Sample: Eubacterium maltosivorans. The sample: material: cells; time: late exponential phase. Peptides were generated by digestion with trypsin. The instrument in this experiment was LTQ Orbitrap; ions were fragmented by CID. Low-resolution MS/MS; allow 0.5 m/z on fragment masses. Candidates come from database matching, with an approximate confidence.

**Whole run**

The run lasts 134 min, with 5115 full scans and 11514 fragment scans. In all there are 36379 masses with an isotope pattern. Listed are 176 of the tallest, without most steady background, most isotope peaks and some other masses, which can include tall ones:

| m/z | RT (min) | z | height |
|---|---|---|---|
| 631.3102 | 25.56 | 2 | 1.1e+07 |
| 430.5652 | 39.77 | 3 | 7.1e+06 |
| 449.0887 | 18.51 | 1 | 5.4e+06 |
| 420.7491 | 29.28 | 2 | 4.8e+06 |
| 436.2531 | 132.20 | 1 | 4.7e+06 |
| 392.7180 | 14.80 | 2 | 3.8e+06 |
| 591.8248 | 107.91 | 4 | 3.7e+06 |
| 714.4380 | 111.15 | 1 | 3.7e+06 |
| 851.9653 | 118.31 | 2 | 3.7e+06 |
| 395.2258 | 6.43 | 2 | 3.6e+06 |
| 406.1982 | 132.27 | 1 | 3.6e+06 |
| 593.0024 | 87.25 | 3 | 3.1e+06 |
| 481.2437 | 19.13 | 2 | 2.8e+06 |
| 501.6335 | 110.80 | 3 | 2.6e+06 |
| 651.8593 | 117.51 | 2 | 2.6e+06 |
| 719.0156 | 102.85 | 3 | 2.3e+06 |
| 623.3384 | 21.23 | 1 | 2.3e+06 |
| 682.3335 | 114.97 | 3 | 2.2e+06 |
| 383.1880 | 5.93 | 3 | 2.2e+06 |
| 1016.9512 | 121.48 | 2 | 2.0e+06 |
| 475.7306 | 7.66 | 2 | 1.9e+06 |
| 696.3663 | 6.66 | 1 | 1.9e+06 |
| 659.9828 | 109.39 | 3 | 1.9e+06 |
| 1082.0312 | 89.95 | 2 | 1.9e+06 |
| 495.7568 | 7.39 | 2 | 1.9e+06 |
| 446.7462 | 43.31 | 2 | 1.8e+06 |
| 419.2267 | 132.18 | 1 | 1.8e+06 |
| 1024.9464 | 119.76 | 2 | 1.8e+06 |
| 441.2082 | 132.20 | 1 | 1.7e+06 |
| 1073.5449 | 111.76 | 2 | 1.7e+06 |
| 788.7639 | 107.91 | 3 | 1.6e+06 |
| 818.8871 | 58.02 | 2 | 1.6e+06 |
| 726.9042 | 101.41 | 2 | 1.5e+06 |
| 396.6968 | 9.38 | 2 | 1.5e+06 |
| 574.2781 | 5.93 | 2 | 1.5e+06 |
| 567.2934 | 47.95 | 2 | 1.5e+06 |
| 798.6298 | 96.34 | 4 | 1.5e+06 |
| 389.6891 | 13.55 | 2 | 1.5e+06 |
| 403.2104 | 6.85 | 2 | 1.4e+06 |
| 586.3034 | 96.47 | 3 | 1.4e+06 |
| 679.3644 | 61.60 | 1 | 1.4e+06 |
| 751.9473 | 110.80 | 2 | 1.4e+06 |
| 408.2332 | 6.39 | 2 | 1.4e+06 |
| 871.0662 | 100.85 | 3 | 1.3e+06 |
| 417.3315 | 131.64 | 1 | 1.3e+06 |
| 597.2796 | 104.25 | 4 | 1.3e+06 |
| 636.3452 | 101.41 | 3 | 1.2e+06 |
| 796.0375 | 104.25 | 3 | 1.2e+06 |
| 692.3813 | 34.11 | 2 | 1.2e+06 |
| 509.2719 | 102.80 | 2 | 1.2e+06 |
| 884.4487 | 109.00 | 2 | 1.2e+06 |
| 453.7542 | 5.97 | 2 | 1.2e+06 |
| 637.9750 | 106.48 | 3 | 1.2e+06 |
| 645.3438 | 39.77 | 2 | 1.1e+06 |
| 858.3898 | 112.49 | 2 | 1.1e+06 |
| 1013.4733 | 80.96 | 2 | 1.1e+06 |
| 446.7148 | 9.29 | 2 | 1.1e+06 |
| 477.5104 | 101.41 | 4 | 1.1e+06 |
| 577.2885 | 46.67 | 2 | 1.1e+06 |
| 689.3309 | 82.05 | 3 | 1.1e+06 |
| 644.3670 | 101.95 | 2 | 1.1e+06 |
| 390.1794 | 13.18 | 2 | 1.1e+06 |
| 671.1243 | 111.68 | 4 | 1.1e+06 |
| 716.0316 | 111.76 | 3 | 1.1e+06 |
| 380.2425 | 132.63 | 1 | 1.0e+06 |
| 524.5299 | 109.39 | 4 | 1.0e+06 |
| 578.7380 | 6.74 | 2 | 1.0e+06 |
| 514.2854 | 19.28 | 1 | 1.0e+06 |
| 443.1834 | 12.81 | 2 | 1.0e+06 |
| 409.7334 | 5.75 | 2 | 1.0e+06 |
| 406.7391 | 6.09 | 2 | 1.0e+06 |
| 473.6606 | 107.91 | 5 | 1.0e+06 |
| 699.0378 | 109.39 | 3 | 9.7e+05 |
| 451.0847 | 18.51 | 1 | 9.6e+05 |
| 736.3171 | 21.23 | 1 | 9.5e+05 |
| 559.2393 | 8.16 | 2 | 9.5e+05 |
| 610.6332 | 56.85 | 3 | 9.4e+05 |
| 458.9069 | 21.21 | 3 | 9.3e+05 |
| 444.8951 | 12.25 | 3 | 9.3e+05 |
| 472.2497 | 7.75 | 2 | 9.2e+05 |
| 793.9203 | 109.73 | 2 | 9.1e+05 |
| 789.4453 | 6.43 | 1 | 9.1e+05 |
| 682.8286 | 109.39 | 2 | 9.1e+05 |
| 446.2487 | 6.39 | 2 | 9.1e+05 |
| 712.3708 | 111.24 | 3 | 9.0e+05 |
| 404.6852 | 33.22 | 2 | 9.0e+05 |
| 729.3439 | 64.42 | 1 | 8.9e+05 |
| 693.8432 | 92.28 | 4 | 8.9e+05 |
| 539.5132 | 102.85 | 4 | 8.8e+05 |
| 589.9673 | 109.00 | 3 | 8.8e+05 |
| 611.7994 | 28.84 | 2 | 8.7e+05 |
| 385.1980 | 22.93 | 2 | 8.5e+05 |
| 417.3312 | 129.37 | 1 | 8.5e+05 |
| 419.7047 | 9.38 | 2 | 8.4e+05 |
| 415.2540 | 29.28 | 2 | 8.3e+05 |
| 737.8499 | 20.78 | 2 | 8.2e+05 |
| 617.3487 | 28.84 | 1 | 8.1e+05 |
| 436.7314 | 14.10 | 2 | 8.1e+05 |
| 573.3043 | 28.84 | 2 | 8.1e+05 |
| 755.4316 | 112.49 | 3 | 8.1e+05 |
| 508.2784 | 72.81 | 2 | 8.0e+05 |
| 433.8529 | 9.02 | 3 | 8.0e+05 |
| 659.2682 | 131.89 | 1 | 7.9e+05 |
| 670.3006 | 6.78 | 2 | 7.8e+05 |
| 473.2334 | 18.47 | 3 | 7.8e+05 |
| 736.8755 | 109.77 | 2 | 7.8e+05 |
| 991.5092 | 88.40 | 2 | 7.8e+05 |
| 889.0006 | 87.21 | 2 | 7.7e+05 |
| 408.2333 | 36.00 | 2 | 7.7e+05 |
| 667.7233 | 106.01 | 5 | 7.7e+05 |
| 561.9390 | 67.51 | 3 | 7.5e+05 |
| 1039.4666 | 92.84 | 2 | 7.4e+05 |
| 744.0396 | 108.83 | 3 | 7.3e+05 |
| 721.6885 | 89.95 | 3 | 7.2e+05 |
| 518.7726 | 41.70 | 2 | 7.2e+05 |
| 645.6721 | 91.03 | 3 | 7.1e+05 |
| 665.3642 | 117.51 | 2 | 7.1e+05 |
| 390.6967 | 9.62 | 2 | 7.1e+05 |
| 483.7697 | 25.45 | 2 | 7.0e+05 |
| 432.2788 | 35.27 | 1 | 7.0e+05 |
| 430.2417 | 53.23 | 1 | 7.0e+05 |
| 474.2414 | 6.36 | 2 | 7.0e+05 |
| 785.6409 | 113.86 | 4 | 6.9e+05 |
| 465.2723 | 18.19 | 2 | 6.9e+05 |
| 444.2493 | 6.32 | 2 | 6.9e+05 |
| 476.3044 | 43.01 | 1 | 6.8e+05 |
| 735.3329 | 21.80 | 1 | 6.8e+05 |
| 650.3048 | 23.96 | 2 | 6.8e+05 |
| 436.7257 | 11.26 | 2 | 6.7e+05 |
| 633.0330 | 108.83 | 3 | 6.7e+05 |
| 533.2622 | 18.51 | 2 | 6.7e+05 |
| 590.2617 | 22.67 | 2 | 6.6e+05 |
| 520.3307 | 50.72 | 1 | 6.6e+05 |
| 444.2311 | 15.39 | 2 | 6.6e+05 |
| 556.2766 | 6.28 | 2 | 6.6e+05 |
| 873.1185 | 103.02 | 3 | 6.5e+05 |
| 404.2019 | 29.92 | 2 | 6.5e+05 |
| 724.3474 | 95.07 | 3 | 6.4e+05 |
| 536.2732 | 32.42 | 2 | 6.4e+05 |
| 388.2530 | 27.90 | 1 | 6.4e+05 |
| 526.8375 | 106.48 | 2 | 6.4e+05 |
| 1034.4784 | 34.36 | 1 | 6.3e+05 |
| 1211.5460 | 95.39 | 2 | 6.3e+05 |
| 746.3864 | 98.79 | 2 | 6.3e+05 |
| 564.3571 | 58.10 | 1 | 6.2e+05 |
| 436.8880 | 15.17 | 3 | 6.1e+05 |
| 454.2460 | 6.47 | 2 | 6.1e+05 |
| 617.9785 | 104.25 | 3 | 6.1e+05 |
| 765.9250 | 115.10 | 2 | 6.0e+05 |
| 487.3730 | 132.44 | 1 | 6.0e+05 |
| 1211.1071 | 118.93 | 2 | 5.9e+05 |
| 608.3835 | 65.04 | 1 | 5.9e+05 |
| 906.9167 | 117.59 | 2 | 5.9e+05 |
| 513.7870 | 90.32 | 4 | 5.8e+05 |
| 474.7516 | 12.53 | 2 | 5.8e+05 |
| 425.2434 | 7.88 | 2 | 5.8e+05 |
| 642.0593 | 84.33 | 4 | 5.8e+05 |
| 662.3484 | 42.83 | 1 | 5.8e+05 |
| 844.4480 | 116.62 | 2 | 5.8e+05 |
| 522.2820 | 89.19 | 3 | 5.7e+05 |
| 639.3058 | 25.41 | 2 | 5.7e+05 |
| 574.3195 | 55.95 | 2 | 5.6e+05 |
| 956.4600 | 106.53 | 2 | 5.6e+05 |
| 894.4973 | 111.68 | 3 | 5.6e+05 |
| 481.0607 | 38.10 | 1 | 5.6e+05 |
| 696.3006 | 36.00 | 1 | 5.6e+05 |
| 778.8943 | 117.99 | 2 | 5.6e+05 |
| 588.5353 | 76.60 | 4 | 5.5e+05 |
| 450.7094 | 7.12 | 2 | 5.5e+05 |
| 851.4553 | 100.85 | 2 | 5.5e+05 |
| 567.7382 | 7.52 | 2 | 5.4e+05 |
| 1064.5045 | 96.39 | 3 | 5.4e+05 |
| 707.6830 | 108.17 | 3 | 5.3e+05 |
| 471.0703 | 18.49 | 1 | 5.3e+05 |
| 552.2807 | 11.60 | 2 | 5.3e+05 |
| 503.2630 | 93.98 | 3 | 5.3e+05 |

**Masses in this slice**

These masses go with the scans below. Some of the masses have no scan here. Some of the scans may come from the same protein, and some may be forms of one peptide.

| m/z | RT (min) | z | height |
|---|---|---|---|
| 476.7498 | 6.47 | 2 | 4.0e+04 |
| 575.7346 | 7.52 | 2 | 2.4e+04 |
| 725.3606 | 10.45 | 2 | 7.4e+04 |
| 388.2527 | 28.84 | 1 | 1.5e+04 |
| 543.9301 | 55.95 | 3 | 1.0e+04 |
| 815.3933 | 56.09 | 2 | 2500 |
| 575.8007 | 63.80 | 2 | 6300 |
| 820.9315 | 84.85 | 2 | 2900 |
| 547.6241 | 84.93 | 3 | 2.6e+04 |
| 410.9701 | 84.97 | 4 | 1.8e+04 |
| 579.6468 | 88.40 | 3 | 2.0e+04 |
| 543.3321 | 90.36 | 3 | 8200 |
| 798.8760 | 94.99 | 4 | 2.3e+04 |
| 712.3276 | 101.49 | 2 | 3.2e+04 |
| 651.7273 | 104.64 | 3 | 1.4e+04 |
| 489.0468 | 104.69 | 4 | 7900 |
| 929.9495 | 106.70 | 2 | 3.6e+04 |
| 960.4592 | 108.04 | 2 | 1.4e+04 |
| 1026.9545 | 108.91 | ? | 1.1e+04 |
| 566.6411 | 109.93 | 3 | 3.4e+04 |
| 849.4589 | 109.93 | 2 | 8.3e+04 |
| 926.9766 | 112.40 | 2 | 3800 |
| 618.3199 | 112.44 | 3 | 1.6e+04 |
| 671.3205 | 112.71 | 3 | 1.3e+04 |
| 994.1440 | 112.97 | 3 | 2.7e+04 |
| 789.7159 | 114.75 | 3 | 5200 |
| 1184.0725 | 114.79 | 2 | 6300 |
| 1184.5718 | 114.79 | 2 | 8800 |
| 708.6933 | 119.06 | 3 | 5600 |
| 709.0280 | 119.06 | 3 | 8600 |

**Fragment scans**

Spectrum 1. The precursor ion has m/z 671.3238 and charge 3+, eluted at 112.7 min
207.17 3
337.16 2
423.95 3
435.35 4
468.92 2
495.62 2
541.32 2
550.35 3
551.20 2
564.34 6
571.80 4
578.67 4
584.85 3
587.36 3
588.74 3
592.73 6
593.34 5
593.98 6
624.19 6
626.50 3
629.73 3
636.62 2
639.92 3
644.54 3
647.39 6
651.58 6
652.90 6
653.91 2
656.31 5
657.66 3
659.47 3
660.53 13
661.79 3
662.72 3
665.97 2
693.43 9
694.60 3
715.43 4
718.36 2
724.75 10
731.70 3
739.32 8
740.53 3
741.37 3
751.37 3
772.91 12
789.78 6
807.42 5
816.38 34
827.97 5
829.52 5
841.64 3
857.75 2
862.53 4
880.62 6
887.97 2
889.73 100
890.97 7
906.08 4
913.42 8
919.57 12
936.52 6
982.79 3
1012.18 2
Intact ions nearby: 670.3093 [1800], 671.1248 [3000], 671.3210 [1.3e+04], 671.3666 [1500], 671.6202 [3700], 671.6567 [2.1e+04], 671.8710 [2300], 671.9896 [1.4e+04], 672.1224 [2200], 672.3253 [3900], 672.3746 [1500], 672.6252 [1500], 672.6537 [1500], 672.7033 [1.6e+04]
Matches:
- SFFSDRPVYGYEEFIR: almost certain
Protein: V-type ATP synthase subunit I (CPZ25_003355, A0A4P9C726)
Interpreted peaks: 207.17 = a2, 435.35 = y3, 564.34 = y4, 660.53 = b11^2, 693.43 = y5, 694.60 = y5 isotope, 724.75 = b12^2, 816.38 = y13^2, 889.73 = y14^2, 913.42 = y7, 919.57 = b15^2, 936.52 = b8

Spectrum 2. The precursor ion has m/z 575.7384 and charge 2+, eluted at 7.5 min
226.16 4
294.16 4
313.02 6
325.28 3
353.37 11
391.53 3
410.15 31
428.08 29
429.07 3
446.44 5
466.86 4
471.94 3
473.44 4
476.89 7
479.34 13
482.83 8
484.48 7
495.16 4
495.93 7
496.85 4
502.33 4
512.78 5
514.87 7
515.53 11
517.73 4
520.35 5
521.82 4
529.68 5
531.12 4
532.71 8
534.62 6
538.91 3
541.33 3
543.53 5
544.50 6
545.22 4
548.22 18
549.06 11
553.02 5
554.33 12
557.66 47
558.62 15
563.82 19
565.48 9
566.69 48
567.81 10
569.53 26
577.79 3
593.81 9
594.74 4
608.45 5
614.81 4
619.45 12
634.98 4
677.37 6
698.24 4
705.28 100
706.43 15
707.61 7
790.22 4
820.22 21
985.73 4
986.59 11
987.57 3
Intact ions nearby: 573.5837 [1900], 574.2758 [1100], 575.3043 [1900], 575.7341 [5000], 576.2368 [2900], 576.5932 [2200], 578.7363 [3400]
Matches:
- EGGSDPEM[Oxidation]NAK: almost certain
Protein: Probable transcriptional regulatory protein CPZ25_005515 (CPZ25_005515, A0A4P9C5Z1)
Interpreted peaks: 226.16 = b3-H2O, 313.02 = b4-H2O, 353.37 = y6^2, 428.08 = b5-H2O, 429.07 = b5-H2O isotope, 479.34 = y4, 566.69 = precursor-H2O^2, 705.28 = y6, 706.43 = y6 isotope, 820.22 = y7

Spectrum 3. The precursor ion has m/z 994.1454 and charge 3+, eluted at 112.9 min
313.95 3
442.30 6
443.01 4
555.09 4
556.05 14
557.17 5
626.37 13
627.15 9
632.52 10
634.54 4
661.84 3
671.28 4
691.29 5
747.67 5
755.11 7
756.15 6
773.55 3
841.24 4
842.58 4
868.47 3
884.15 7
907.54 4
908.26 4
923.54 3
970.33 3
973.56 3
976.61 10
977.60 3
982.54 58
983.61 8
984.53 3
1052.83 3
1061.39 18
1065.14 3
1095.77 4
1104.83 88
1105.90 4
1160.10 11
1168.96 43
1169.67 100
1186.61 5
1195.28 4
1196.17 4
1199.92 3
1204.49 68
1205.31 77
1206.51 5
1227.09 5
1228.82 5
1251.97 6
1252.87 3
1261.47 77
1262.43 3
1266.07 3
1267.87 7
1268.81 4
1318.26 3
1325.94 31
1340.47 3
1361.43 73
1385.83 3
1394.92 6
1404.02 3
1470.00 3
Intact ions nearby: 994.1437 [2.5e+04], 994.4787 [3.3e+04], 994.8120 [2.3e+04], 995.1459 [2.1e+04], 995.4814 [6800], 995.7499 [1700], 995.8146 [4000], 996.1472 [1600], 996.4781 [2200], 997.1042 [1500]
Matches:
- QMAELAESQQELELLSEQYKAEQER: almost certain
Protein: V-type ATP synthase subunit I (CPZ25_003355, A0A4P9C726)
Interpreted peaks: 556.05 = b5-NH3, 557.17 = b5-NH3 isotope, 626.37 = b6-H2O, 632.52 = y5, 747.67 = y12^2, 773.55 = b7, 868.47 = y14^2, 923.54 = y7, 1061.39 = y17^2, 1104.83 = y18^2, 1160.10 = y19-H2O^2, 1168.96 = y19^2, 1204.49 = y20^2, 1261.47 = y21^2, 1325.94 = y22^2, 1361.43 = y23^2

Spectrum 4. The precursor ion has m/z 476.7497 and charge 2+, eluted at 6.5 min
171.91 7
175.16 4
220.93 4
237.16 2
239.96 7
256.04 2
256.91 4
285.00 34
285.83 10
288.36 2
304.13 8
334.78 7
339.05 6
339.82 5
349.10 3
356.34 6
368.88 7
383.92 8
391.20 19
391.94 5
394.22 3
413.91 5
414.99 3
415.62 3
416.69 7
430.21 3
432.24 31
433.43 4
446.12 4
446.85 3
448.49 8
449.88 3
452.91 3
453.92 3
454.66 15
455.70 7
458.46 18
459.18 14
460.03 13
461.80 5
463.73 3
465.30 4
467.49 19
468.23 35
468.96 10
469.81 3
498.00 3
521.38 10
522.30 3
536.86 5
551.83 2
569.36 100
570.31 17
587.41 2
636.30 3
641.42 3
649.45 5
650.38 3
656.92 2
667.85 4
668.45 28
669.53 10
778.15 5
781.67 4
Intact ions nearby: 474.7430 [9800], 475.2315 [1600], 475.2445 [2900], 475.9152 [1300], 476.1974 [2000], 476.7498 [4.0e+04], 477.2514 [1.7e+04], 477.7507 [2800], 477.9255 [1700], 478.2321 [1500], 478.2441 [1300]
Matches:
- GNLVHQER: almost certain
Protein: Hsp20/alpha crystallin family protein (CPZ25_011040, A0A4P9CAI0)
Interpreted peaks: 175.16 = y1, 285.00 = b3, 304.13 = y2, 391.20 = y6^2, 432.24 = y3, 433.43 = y3 isotope, 521.38 = b5, 522.30 = b5 isotope, 569.36 = y4, 570.31 = y4 isotope, 649.45 = b6, 668.45 = y5, 669.53 = y5 isotope

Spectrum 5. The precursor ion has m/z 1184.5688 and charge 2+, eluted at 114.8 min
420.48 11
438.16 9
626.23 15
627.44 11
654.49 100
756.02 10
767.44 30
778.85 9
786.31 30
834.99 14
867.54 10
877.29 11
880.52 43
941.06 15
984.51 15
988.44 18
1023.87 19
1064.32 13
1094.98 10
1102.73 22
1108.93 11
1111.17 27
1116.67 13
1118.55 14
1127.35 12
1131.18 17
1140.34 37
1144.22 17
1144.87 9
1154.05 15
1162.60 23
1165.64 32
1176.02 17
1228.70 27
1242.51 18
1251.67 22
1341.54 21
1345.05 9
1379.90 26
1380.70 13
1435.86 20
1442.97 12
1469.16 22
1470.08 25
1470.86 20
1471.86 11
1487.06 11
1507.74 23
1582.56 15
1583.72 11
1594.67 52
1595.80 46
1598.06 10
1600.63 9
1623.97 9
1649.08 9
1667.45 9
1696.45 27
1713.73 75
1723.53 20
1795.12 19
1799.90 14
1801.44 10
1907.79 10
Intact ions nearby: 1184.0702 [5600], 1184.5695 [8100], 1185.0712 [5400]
Matches:
- QMAELAESQQELELLSEQYK with an M+1 precursor: almost certain
Protein: V-type ATP synthase subunit I (CPZ25_003355, A0A4P9C726)
Interpreted peaks: 438.16 = y3, 626.23 = b6-H2O, 654.49 = y5, 767.44 = y6, 880.52 = y7, 988.44 = b9, 1116.67 = b10, 1251.67 = y10, 1341.54 = b12-NH3, 1379.90 = y11, 1507.74 = y12, 1594.67 = y13, 1595.80 = y13 isotope, 1600.63 = b14, 1713.73 = b15, 1795.12 = y15, 1907.79 = y16

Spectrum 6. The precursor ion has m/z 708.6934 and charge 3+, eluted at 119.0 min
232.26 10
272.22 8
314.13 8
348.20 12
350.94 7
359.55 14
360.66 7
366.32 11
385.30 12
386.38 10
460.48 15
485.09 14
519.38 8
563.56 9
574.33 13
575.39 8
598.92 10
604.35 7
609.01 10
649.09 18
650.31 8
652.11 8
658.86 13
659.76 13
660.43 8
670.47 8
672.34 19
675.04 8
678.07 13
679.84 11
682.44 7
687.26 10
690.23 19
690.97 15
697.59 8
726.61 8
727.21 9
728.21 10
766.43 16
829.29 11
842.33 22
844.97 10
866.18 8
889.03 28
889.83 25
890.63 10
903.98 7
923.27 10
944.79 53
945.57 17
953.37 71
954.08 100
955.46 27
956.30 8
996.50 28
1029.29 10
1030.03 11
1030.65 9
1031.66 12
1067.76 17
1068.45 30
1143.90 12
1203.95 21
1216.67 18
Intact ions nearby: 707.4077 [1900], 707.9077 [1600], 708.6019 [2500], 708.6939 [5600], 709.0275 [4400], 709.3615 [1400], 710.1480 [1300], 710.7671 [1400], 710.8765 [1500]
Matches:
- SMENMVEVASDLGYLKIPK: more likely than not
Protein: Ribonuclease J (rnj, A0A4V1GLY9), if the peptide is right
Interpreted peaks: 348.20 = b3, 679.84 = y18^3, 682.44 = b13^2, 766.43 = y14^2, 889.03 = y16^2, 944.79 = y17-H2O^2, 953.37 = y17^2

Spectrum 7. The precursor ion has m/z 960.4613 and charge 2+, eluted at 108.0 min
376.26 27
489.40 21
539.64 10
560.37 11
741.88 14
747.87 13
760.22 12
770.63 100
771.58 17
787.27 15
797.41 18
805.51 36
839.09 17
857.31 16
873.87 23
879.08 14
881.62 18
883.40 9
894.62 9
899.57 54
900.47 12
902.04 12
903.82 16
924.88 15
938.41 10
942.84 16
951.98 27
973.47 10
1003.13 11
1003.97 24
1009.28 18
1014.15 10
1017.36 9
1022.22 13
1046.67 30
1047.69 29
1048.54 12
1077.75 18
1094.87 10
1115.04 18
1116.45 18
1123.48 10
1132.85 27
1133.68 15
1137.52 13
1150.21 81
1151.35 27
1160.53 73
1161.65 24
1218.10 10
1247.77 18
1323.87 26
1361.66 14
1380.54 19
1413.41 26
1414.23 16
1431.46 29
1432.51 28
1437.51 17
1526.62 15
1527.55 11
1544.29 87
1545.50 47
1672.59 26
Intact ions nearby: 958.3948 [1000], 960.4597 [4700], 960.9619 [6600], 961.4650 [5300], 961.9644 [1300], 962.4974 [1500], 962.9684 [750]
Matches:
- FYDGGGYNFEPLAIQTK: almost certain
Protein: V-type ATP synthase subunit I (CPZ25_003355, A0A4P9C726)
Interpreted peaks: 376.26 = y3, 489.40 = y4, 560.37 = y5, 747.87 = y14^2, 760.22 = b7, 770.63 = y7, 771.58 = y7 isotope, 805.51 = y15^2, 857.31 = b8-NH3, 899.57 = y8, 900.47 = y8 isotope, 1046.67 = y9, 1150.21 = b10, 1151.35 = b10 isotope, 1160.53 = y10, 1161.65 = y10 isotope, 1323.87 = y11, 1380.54 = y12, 1431.46 = b13, 1432.51 = b13 isotope, 1437.51 = y13, 1526.62 = b14-H2O, 1527.55 = b14-H2O isotope, 1672.59 = b15

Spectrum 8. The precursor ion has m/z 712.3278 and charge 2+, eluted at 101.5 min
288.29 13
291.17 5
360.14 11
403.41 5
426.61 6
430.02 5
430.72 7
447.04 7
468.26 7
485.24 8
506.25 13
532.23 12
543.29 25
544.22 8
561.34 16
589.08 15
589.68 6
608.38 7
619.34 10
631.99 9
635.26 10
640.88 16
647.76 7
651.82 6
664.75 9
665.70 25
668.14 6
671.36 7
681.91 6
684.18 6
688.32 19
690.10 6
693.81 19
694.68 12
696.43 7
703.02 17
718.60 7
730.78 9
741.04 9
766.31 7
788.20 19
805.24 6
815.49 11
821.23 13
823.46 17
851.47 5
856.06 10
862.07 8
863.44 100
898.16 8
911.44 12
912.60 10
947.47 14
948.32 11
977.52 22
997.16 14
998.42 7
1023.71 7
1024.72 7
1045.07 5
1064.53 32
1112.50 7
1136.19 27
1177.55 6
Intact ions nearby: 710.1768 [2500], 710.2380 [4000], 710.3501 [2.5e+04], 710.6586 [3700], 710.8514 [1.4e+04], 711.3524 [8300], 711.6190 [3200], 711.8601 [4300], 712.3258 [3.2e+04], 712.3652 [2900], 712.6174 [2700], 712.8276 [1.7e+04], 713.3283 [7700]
Matches:
- MDLSNPFSEDIR: almost certain
Protein: PRD domain-containing protein (CPZ25_020430, A0A4P9CFL4)
Interpreted peaks: 288.29 = y2, 360.14 = b3, 532.23 = y4, 543.29 = b5-H2O, 561.34 = b5, 619.34 = y5, 766.31 = y6, 805.24 = b7, 863.44 = y7, 977.52 = y8, 1064.53 = y9, 1177.55 = y10

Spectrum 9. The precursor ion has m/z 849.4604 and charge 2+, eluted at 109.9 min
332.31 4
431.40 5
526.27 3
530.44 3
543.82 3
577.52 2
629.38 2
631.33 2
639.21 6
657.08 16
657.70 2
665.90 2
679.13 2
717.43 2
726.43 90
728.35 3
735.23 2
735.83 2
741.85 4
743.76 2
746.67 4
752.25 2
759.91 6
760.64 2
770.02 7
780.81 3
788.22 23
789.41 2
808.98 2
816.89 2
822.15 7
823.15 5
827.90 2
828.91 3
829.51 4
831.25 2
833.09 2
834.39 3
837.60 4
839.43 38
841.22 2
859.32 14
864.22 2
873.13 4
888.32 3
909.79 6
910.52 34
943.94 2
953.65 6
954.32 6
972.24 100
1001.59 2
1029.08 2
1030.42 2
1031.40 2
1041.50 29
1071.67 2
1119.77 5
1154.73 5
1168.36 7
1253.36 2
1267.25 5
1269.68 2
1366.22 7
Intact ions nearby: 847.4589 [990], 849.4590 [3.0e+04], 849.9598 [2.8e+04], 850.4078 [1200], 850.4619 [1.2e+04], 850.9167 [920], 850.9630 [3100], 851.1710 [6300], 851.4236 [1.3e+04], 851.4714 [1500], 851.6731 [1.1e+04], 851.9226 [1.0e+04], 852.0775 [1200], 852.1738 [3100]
Matches:
- EVAEDIMAIPVVVGQK: almost certain
Protein: Proline--tRNA ligase (proS, A0A4P9CCC4)
Interpreted peaks: 639.21 = b6-H2O, 657.08 = b6, 726.43 = y7, 788.22 = b7, 789.41 = b7 isotope, 831.25 = a8, 839.43 = y8, 859.32 = b8, 910.52 = y9, 954.32 = b9-H2O, 972.24 = b9, 1041.50 = y10, 1154.73 = y11, 1168.36 = b11, 1269.68 = y12

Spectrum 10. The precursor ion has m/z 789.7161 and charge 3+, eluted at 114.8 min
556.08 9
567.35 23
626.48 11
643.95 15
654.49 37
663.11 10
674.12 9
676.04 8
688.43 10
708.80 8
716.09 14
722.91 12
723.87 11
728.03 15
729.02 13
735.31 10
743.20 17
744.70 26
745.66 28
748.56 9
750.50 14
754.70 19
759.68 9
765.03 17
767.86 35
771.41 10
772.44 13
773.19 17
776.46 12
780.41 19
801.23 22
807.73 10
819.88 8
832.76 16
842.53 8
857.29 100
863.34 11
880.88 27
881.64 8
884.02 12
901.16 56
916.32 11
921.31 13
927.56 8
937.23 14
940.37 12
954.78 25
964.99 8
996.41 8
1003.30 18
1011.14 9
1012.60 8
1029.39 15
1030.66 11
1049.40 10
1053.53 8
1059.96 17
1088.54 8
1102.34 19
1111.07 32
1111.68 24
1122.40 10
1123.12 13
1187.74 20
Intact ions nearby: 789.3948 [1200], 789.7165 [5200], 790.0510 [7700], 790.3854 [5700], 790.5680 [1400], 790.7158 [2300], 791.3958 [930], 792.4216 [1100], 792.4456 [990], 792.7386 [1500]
Matches:
- QMAELAESQQELELLSEQYK: almost certain
Protein: V-type ATP synthase subunit I (CPZ25_003355, A0A4P9C726)
Interpreted peaks: 567.35 = y4, 626.48 = y10^2 or b6-H2O, 654.49 = y5, 744.70 = b13^2, 754.70 = y12^2, 801.23 = b14^2, 857.29 = b15^2, 901.16 = b16^2, 954.78 = y16^2, 1111.07 = b19^2

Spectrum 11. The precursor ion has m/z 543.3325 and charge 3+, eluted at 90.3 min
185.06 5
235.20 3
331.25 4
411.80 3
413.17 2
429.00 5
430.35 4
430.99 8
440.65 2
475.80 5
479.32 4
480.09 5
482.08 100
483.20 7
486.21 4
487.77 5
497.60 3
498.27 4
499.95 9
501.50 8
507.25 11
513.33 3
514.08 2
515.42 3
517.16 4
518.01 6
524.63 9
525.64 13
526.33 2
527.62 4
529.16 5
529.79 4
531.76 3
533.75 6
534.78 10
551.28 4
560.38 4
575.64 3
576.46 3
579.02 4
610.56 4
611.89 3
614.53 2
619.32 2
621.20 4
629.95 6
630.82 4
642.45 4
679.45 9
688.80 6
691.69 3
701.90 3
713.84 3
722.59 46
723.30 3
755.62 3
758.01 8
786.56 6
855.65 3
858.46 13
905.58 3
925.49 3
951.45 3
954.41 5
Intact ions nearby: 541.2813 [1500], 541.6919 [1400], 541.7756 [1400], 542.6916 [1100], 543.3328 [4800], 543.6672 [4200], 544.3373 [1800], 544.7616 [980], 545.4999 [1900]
Matches:
- IAPTQLVIIPVAQHK: highly likely
Protein: Proline--tRNA ligase (proS, A0A4P9CCC4)
Interpreted peaks: 185.06 = b2, 482.08 = y13^3, 499.95 = y14-H2O^3 or y14-NH3^3, 679.45 = y6, 722.59 = y13^2, 723.30 = b7, 758.01 = y14^2, 905.58 = y8

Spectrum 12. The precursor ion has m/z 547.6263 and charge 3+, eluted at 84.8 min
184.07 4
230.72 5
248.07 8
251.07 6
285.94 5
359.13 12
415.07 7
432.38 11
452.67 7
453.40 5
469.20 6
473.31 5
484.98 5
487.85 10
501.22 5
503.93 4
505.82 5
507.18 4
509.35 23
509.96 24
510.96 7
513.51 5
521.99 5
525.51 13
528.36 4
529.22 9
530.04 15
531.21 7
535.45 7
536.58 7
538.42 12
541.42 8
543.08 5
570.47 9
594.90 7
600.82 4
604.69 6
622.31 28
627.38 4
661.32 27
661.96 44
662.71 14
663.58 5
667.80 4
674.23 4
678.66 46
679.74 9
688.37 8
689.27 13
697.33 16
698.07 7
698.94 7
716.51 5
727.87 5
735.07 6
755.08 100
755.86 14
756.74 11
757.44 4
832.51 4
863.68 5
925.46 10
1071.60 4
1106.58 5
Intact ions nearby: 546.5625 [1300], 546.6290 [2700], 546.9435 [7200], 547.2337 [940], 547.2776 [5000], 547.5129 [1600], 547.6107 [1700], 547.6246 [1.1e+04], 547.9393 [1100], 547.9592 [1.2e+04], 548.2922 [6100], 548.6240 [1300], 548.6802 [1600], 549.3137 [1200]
Matches:
- DGILHLEFPKNETK: almost certain
Protein: Hsp20/alpha crystallin family protein (CPZ25_011040, A0A4P9CAI0)
Interpreted peaks: 248.07 = y2, 359.13 = y3-H2O or y6^2, 432.38 = y7^2, 473.31 = y4-H2O, 487.85 = y8-H2O^2, 509.35 = y13^3, 622.31 = y10^2, 678.66 = y11^2, 688.37 = b12-H2O^2, 697.33 = b12^2, 716.51 = y6, 735.07 = y12^2, 925.46 = b8

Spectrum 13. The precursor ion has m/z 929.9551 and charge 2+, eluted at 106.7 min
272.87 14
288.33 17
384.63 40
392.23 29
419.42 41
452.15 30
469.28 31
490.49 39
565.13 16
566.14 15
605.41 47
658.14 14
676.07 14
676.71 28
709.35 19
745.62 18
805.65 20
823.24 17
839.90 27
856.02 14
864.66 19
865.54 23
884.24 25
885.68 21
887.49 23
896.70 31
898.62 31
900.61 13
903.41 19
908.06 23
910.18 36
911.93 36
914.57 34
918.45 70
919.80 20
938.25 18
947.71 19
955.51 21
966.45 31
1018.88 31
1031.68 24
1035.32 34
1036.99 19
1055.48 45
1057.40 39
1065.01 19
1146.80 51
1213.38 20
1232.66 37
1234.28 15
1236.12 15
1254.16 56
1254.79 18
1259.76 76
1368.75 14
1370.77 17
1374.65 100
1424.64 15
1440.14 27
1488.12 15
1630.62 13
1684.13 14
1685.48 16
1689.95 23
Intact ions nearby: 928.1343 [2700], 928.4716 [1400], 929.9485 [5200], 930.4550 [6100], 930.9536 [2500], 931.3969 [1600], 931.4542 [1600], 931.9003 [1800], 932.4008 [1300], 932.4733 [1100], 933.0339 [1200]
Matches:
- NEQIDLDVQQADAMLR: almost certain
Protein: V-type ATP synthase subunit I (CPZ25_003355, A0A4P9C726)
Interpreted peaks: 288.33 = y2, 419.42 = y3, 490.49 = y4, 565.13 = y10-H2O^2, 605.41 = y5, 1031.68 = y9, 1055.48 = b9, 1146.80 = y10, 1254.79 = b11, 1259.76 = y11, 1374.65 = y12

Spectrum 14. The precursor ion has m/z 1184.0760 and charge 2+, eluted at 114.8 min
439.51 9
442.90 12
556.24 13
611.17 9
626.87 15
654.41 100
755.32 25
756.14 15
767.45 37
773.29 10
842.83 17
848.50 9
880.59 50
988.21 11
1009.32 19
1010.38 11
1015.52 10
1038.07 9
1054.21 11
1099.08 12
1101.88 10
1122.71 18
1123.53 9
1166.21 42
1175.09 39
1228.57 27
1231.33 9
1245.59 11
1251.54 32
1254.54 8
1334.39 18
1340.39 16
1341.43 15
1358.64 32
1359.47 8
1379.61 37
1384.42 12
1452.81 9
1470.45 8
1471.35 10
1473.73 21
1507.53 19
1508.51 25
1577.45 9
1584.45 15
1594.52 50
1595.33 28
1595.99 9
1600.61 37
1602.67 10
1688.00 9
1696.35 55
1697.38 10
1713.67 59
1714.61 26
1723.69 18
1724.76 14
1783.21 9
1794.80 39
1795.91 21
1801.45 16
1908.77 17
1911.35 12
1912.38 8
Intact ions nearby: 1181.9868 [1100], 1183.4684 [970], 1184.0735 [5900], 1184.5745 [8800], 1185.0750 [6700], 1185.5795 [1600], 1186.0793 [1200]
Matches:
- QMAELAESQQELELLSEQYK: almost certain
Protein: V-type ATP synthase subunit I (CPZ25_003355, A0A4P9C726)
Interpreted peaks: 442.90 = b4-NH3, 556.24 = b5-NH3, 654.41 = y5, 755.32 = b7-H2O, 767.45 = y6, 773.29 = b7, 880.59 = y7, 988.21 = b9, 1009.32 = y8, 1010.38 = y8 isotope, 1122.71 = y9, 1123.53 = y9 isotope, 1175.09 = precursor-H2O^2, 1228.57 = b11-NH3, 1245.59 = b11, 1251.54 = y10, 1340.39 = b12-H2O, 1341.43 = b12-H2O isotope, 1358.64 = b12, 1359.47 = b12 isotope, 1379.61 = y11, 1470.45 = b13-NH3, 1507.53 = y12, 1594.52 = y13, 1595.33 = y13 isotope, 1600.61 = b14, 1713.67 = b15, 1714.61 = b15 isotope, 1723.69 = y14, 1724.76 = y14 isotope, 1794.80 = y15, 1795.91 = y15 isotope

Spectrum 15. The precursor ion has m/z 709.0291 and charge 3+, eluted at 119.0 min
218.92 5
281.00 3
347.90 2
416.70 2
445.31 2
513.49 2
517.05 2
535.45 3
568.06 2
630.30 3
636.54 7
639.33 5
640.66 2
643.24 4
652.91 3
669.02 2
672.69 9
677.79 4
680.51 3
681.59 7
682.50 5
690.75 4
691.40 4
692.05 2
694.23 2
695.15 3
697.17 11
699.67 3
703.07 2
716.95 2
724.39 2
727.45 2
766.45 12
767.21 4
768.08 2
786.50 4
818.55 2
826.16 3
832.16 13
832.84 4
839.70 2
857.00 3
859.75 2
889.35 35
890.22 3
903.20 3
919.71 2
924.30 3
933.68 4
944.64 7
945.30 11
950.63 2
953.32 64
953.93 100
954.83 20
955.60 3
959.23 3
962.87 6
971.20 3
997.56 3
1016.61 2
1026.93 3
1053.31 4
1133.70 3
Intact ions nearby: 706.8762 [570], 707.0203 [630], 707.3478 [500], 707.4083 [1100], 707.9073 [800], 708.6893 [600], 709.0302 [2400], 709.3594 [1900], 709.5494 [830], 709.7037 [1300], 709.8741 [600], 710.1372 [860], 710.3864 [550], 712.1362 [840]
Matches:
- SMENMVEVASDLGYLKIPK with an M+1 precursor: highly likely
- SMEN[Deamidated]MVEVASDLGYLKIPK: less likely
The 1 Da shift has two readings: isotope or deamidation.
Protein: Ribonuclease J (rnj, A0A4V1GLY9)
Interpreted peaks under the best match: 766.45 = y14^2, 818.55 = y7, 832.16 = y15^2, 889.35 = y16^2, 945.30 = y17-NH3^2, 953.93 = y17^2, 1133.70 = y10

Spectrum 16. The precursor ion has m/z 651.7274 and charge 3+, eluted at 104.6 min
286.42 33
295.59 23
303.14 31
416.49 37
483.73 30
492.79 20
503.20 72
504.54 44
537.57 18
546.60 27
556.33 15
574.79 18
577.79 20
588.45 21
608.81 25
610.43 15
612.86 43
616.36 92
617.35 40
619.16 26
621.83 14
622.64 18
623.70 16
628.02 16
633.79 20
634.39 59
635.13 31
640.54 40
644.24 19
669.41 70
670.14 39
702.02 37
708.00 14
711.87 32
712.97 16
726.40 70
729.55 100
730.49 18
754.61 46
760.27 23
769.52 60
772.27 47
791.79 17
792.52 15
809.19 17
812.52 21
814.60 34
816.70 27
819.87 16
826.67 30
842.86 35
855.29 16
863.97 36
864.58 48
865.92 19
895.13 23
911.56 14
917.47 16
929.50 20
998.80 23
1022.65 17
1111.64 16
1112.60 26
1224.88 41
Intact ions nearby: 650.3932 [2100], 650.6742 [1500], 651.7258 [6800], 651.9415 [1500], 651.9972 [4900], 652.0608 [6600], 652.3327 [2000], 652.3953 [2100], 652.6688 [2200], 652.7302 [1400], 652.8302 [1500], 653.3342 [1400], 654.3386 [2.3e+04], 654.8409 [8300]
Matches:
- LIALKEDKEALLLSLQR: almost certain
Protein: V-type ATP synthase subunit I (CPZ25_003355, A0A4P9C726)
Interpreted peaks: 303.14 = y2, 416.49 = y3, 503.20 = y4, 556.33 = b10^2, 612.86 = b11^2, 616.36 = y5, 617.35 = y5 isotope, 669.41 = b12^2, 708.00 = y12^2, 726.40 = b13^2, 729.55 = y6, 730.49 = y6 isotope, 769.52 = b14^2, 772.27 = y13^2, 842.86 = y7, 855.29 = y15-H2O^2, 863.97 = y15^2, 911.56 = b8, 1022.65 = b9-H2O, 1111.64 = b10, 1224.88 = b11

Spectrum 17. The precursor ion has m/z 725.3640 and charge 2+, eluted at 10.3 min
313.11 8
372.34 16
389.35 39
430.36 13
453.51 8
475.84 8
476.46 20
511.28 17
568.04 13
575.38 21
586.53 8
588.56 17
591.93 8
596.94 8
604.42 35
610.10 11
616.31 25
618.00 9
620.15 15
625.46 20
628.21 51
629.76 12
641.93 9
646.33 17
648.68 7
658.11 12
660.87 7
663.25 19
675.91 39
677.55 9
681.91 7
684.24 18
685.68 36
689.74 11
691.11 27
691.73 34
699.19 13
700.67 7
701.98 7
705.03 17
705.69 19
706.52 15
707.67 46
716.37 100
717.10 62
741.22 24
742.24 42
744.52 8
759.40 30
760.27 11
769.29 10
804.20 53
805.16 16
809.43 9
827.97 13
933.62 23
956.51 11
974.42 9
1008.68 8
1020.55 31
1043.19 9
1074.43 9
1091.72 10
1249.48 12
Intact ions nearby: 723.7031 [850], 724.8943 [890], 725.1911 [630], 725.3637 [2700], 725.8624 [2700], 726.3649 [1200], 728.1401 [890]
Matches:
- VTGTASEISQSNQK: almost certain
Protein: V-type ATP synthase subunit I (CPZ25_003355, A0A4P9C726)
Interpreted peaks: 372.34 = y3-NH3, 389.35 = y3, 430.36 = b5, 476.46 = y4, 586.53 = y5-H2O, 596.94 = y11^2, 604.42 = y5, 625.46 = y12^2, 646.33 = b7, 675.91 = y13^2, 716.37 = precursor-H2O^2, 759.40 = b8, 760.27 = b8 isotope, 804.20 = y7, 805.16 = y7 isotope, 933.62 = y8, 956.51 = b10-H2O, 974.42 = b10, 1020.55 = y9, 1091.72 = y10, 1249.48 = y12

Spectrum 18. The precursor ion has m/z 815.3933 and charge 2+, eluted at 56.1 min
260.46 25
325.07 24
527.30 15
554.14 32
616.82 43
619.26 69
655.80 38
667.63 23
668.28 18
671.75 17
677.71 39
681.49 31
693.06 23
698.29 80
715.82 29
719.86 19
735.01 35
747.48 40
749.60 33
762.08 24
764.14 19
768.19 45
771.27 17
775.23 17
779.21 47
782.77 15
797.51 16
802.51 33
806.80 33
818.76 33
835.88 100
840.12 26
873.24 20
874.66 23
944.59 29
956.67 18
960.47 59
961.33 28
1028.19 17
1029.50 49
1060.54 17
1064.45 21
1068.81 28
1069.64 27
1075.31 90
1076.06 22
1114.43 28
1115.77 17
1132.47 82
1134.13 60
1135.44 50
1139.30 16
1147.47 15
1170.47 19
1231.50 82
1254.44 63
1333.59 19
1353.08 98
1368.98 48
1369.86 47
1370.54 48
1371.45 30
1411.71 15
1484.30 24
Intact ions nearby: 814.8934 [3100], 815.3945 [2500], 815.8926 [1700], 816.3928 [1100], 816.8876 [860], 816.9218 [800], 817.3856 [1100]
Matches:
- SFYVGDNVKEDDIK with an M+1 precursor: almost certain
Protein: Hsp20/alpha crystallin family protein (CPZ25_011040, A0A4P9CAI0)
Interpreted peaks: 554.14 = b5, 619.26 = y5, 698.29 = y12^2, 747.48 = y6, 771.27 = y13^2, 960.47 = y8, 961.33 = y8 isotope, 1075.31 = y9, 1114.43 = y10-H2O, 1132.47 = y10, 1139.30 = b10, 1231.50 = y11, 1254.44 = b11

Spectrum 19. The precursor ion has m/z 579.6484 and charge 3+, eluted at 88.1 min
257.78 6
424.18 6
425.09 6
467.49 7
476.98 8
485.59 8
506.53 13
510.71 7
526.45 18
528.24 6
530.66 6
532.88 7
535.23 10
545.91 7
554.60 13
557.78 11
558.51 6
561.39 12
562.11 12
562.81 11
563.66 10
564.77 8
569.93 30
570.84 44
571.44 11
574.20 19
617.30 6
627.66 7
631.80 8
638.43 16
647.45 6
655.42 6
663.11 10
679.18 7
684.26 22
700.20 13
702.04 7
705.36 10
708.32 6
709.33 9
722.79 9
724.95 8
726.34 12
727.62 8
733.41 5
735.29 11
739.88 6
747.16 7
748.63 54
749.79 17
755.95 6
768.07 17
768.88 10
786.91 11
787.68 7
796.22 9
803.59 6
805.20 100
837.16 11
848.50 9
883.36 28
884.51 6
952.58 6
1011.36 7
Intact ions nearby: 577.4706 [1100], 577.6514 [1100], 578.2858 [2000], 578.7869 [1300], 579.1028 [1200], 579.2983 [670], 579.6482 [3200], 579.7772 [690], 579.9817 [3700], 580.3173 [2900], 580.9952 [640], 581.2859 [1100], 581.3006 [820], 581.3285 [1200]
Matches:
- KIELLEKDIESYEK: almost certain
Protein: V-type ATP synthase subunit I (CPZ25_003355, A0A4P9C726)
Interpreted peaks: 485.59 = b8^2, 506.53 = y8^2, 570.84 = y9^2, 655.42 = y5, 684.26 = y11^2, 708.32 = b6-H2O, 709.33 = b6-NH3, 726.34 = b6, 748.63 = y12^2, 768.07 = y6, 768.88 = y6 isotope, 786.91 = b13-H2O^2, 805.20 = y13^2, 883.36 = y7, 884.51 = y7 isotope, 1011.36 = y8

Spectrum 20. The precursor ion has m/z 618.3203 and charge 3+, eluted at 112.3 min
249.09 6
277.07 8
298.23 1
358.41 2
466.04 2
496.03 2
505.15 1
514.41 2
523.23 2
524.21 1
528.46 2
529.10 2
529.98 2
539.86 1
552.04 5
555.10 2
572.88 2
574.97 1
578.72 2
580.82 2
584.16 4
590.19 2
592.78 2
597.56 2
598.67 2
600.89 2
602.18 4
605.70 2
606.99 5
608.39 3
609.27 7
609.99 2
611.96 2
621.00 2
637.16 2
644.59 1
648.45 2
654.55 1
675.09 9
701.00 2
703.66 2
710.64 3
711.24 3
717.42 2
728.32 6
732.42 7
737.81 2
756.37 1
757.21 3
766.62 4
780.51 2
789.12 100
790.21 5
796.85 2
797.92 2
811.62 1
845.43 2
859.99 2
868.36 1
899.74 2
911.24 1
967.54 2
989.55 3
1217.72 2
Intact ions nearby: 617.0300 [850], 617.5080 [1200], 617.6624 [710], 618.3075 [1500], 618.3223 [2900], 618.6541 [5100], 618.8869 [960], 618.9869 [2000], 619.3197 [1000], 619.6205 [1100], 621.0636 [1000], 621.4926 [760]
Matches:
- YILDMDLPGFGKENIK: highly likely
Protein: Hsp20/alpha crystallin family protein (CPZ25_011040, A0A4P9CAI0)
Interpreted peaks: 249.09 = a2, 277.07 = b2, 552.04 = y10^2, 609.27 = y11^2, 611.96 = b11^2, 675.09 = y12^2, 732.42 = y13^2, 789.12 = y14^2, 989.55 = y9, 1217.72 = y11

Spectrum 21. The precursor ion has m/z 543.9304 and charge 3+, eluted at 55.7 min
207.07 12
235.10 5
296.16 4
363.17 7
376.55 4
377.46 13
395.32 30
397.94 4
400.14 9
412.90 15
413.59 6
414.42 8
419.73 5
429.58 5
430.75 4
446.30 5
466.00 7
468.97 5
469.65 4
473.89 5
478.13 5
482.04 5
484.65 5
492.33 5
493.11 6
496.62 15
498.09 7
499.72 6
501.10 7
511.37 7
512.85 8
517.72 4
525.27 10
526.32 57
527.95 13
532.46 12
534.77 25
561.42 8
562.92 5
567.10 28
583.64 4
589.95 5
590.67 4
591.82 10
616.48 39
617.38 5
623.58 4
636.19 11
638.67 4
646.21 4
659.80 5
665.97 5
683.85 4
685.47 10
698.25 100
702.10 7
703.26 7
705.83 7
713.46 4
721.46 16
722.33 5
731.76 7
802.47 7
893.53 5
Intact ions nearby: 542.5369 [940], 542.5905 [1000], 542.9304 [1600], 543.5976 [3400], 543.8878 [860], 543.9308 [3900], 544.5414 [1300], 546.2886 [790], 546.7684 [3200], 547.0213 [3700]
Matches: unknown

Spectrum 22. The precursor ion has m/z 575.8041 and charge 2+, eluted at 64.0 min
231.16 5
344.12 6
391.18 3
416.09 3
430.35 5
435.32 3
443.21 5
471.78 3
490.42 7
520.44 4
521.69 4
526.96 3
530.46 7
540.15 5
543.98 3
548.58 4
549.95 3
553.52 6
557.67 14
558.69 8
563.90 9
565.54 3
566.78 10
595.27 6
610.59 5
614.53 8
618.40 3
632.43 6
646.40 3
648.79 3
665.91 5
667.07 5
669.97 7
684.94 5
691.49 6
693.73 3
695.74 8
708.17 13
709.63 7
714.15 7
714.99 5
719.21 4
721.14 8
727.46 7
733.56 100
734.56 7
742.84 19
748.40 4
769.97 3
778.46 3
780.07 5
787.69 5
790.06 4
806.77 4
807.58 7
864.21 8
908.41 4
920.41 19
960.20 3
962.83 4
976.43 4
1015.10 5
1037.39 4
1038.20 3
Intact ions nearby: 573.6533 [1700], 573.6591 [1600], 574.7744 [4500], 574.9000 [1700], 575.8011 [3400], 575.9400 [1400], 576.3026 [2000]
Matches:
- TELVDYSPVK: almost certain
Protein: Proline--tRNA ligase (proS, A0A4P9CCC4)
Interpreted peaks: 231.16 = b2, 344.12 = b3, 430.35 = y4, 443.21 = b4, 540.15 = b5-H2O, 566.78 = precursor-H2O^2, 708.17 = y6, 721.14 = b6, 920.41 = y8

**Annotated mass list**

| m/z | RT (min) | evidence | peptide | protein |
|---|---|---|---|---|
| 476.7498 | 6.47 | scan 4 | GNLVHQER | Hsp20/alpha crystallin family protein (A0A4P9CAI0) |
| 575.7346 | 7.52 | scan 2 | EGGSDPEM[Oxidation]NAK | Probable transcriptional regulatory protein CPZ25_005515 (A0A4P9C5Z1) |
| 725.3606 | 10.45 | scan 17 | VTGTASEISQSNQK | V-type ATP synthase subunit I (A0A4P9C726) |
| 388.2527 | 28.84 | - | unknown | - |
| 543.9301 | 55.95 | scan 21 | unknown | - |
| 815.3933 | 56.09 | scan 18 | SFYVGDNVKEDDIK with an M+1 precursor | Hsp20/alpha crystallin family protein (A0A4P9CAI0) |
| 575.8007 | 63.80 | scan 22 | TELVDYSPVK | proS |
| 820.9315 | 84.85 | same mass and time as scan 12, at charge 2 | DGILHLEFPKNETK | Hsp20/alpha crystallin family protein (A0A4P9CAI0) |
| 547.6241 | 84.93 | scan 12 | DGILHLEFPKNETK | Hsp20/alpha crystallin family protein (A0A4P9CAI0) |
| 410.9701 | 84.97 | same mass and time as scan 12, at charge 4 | DGILHLEFPKNETK | Hsp20/alpha crystallin family protein (A0A4P9CAI0) |
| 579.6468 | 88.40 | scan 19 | KIELLEKDIESYEK | V-type ATP synthase subunit I (A0A4P9C726) |
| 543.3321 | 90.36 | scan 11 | IAPTQLVIIPVAQHK | proS |
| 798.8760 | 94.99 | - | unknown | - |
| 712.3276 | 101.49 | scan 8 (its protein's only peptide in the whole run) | MDLSNPFSEDIR | PRD domain-containing protein (A0A4P9CFL4) (rests on one peptide) |
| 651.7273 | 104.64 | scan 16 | LIALKEDKEALLLSLQR | V-type ATP synthase subunit I (A0A4P9C726) |
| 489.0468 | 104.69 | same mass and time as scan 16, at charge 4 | LIALKEDKEALLLSLQR | V-type ATP synthase subunit I (A0A4P9C726) |
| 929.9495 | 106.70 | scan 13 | NEQIDLDVQQADAMLR | V-type ATP synthase subunit I (A0A4P9C726) |
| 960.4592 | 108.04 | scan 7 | FYDGGGYNFEPLAIQTK | V-type ATP synthase subunit I (A0A4P9C726) |
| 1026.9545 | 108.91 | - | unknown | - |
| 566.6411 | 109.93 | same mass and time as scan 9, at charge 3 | EVAEDIMAIPVVVGQK | proS |
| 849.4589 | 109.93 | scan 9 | EVAEDIMAIPVVVGQK | proS |
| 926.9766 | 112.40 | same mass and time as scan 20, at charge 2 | YILDMDLPGFGKENIK | Hsp20/alpha crystallin family protein (A0A4P9CAI0) |
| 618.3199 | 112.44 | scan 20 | YILDMDLPGFGKENIK | Hsp20/alpha crystallin family protein (A0A4P9CAI0) |
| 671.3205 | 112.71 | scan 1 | SFFSDRPVYGYEEFIR | V-type ATP synthase subunit I (A0A4P9C726) |
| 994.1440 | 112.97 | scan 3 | QMAELAESQQELELLSEQYKAEQER | V-type ATP synthase subunit I (A0A4P9C726) |
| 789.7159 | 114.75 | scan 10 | QMAELAESQQELELLSEQYK | V-type ATP synthase subunit I (A0A4P9C726) |
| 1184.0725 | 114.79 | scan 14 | QMAELAESQQELELLSEQYK | V-type ATP synthase subunit I (A0A4P9C726) |
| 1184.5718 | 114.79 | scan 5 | QMAELAESQQELELLSEQYK with an M+1 precursor | V-type ATP synthase subunit I (A0A4P9C726) |
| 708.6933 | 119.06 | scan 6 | SMENMVEVASDLGYLKIPK (uncertain) | rnj, if the peptide is right |
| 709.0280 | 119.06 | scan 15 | SMENMVEVASDLGYLKIPK with an M+1 precursor | rnj |

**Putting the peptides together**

- Scans 1, 3, 5, 7, 10, 13, 14, 16, 17 and 19: 8 peptides of V-type ATP synthase subunit I (CPZ25_003355, A0A4P9C726). These scans cover residues 10-26, 45-60, 70-85, 207-259 and 597-613 of its 624 residues.
- Scans 4, 12, 18 and 20: 4 peptides of Hsp20/alpha crystallin family protein (CPZ25_011040, A0A4P9CAI0). These scans cover residues 43-58, 83-90, 98-111 and 116-129 of its 140 residues.
- Scans 9, 11 and 22: 3 peptides of Proline--tRNA ligase (proS, A0A4P9CCC4). These scans cover residues 30-39, 189-204 and 290-304 of its 483 residues.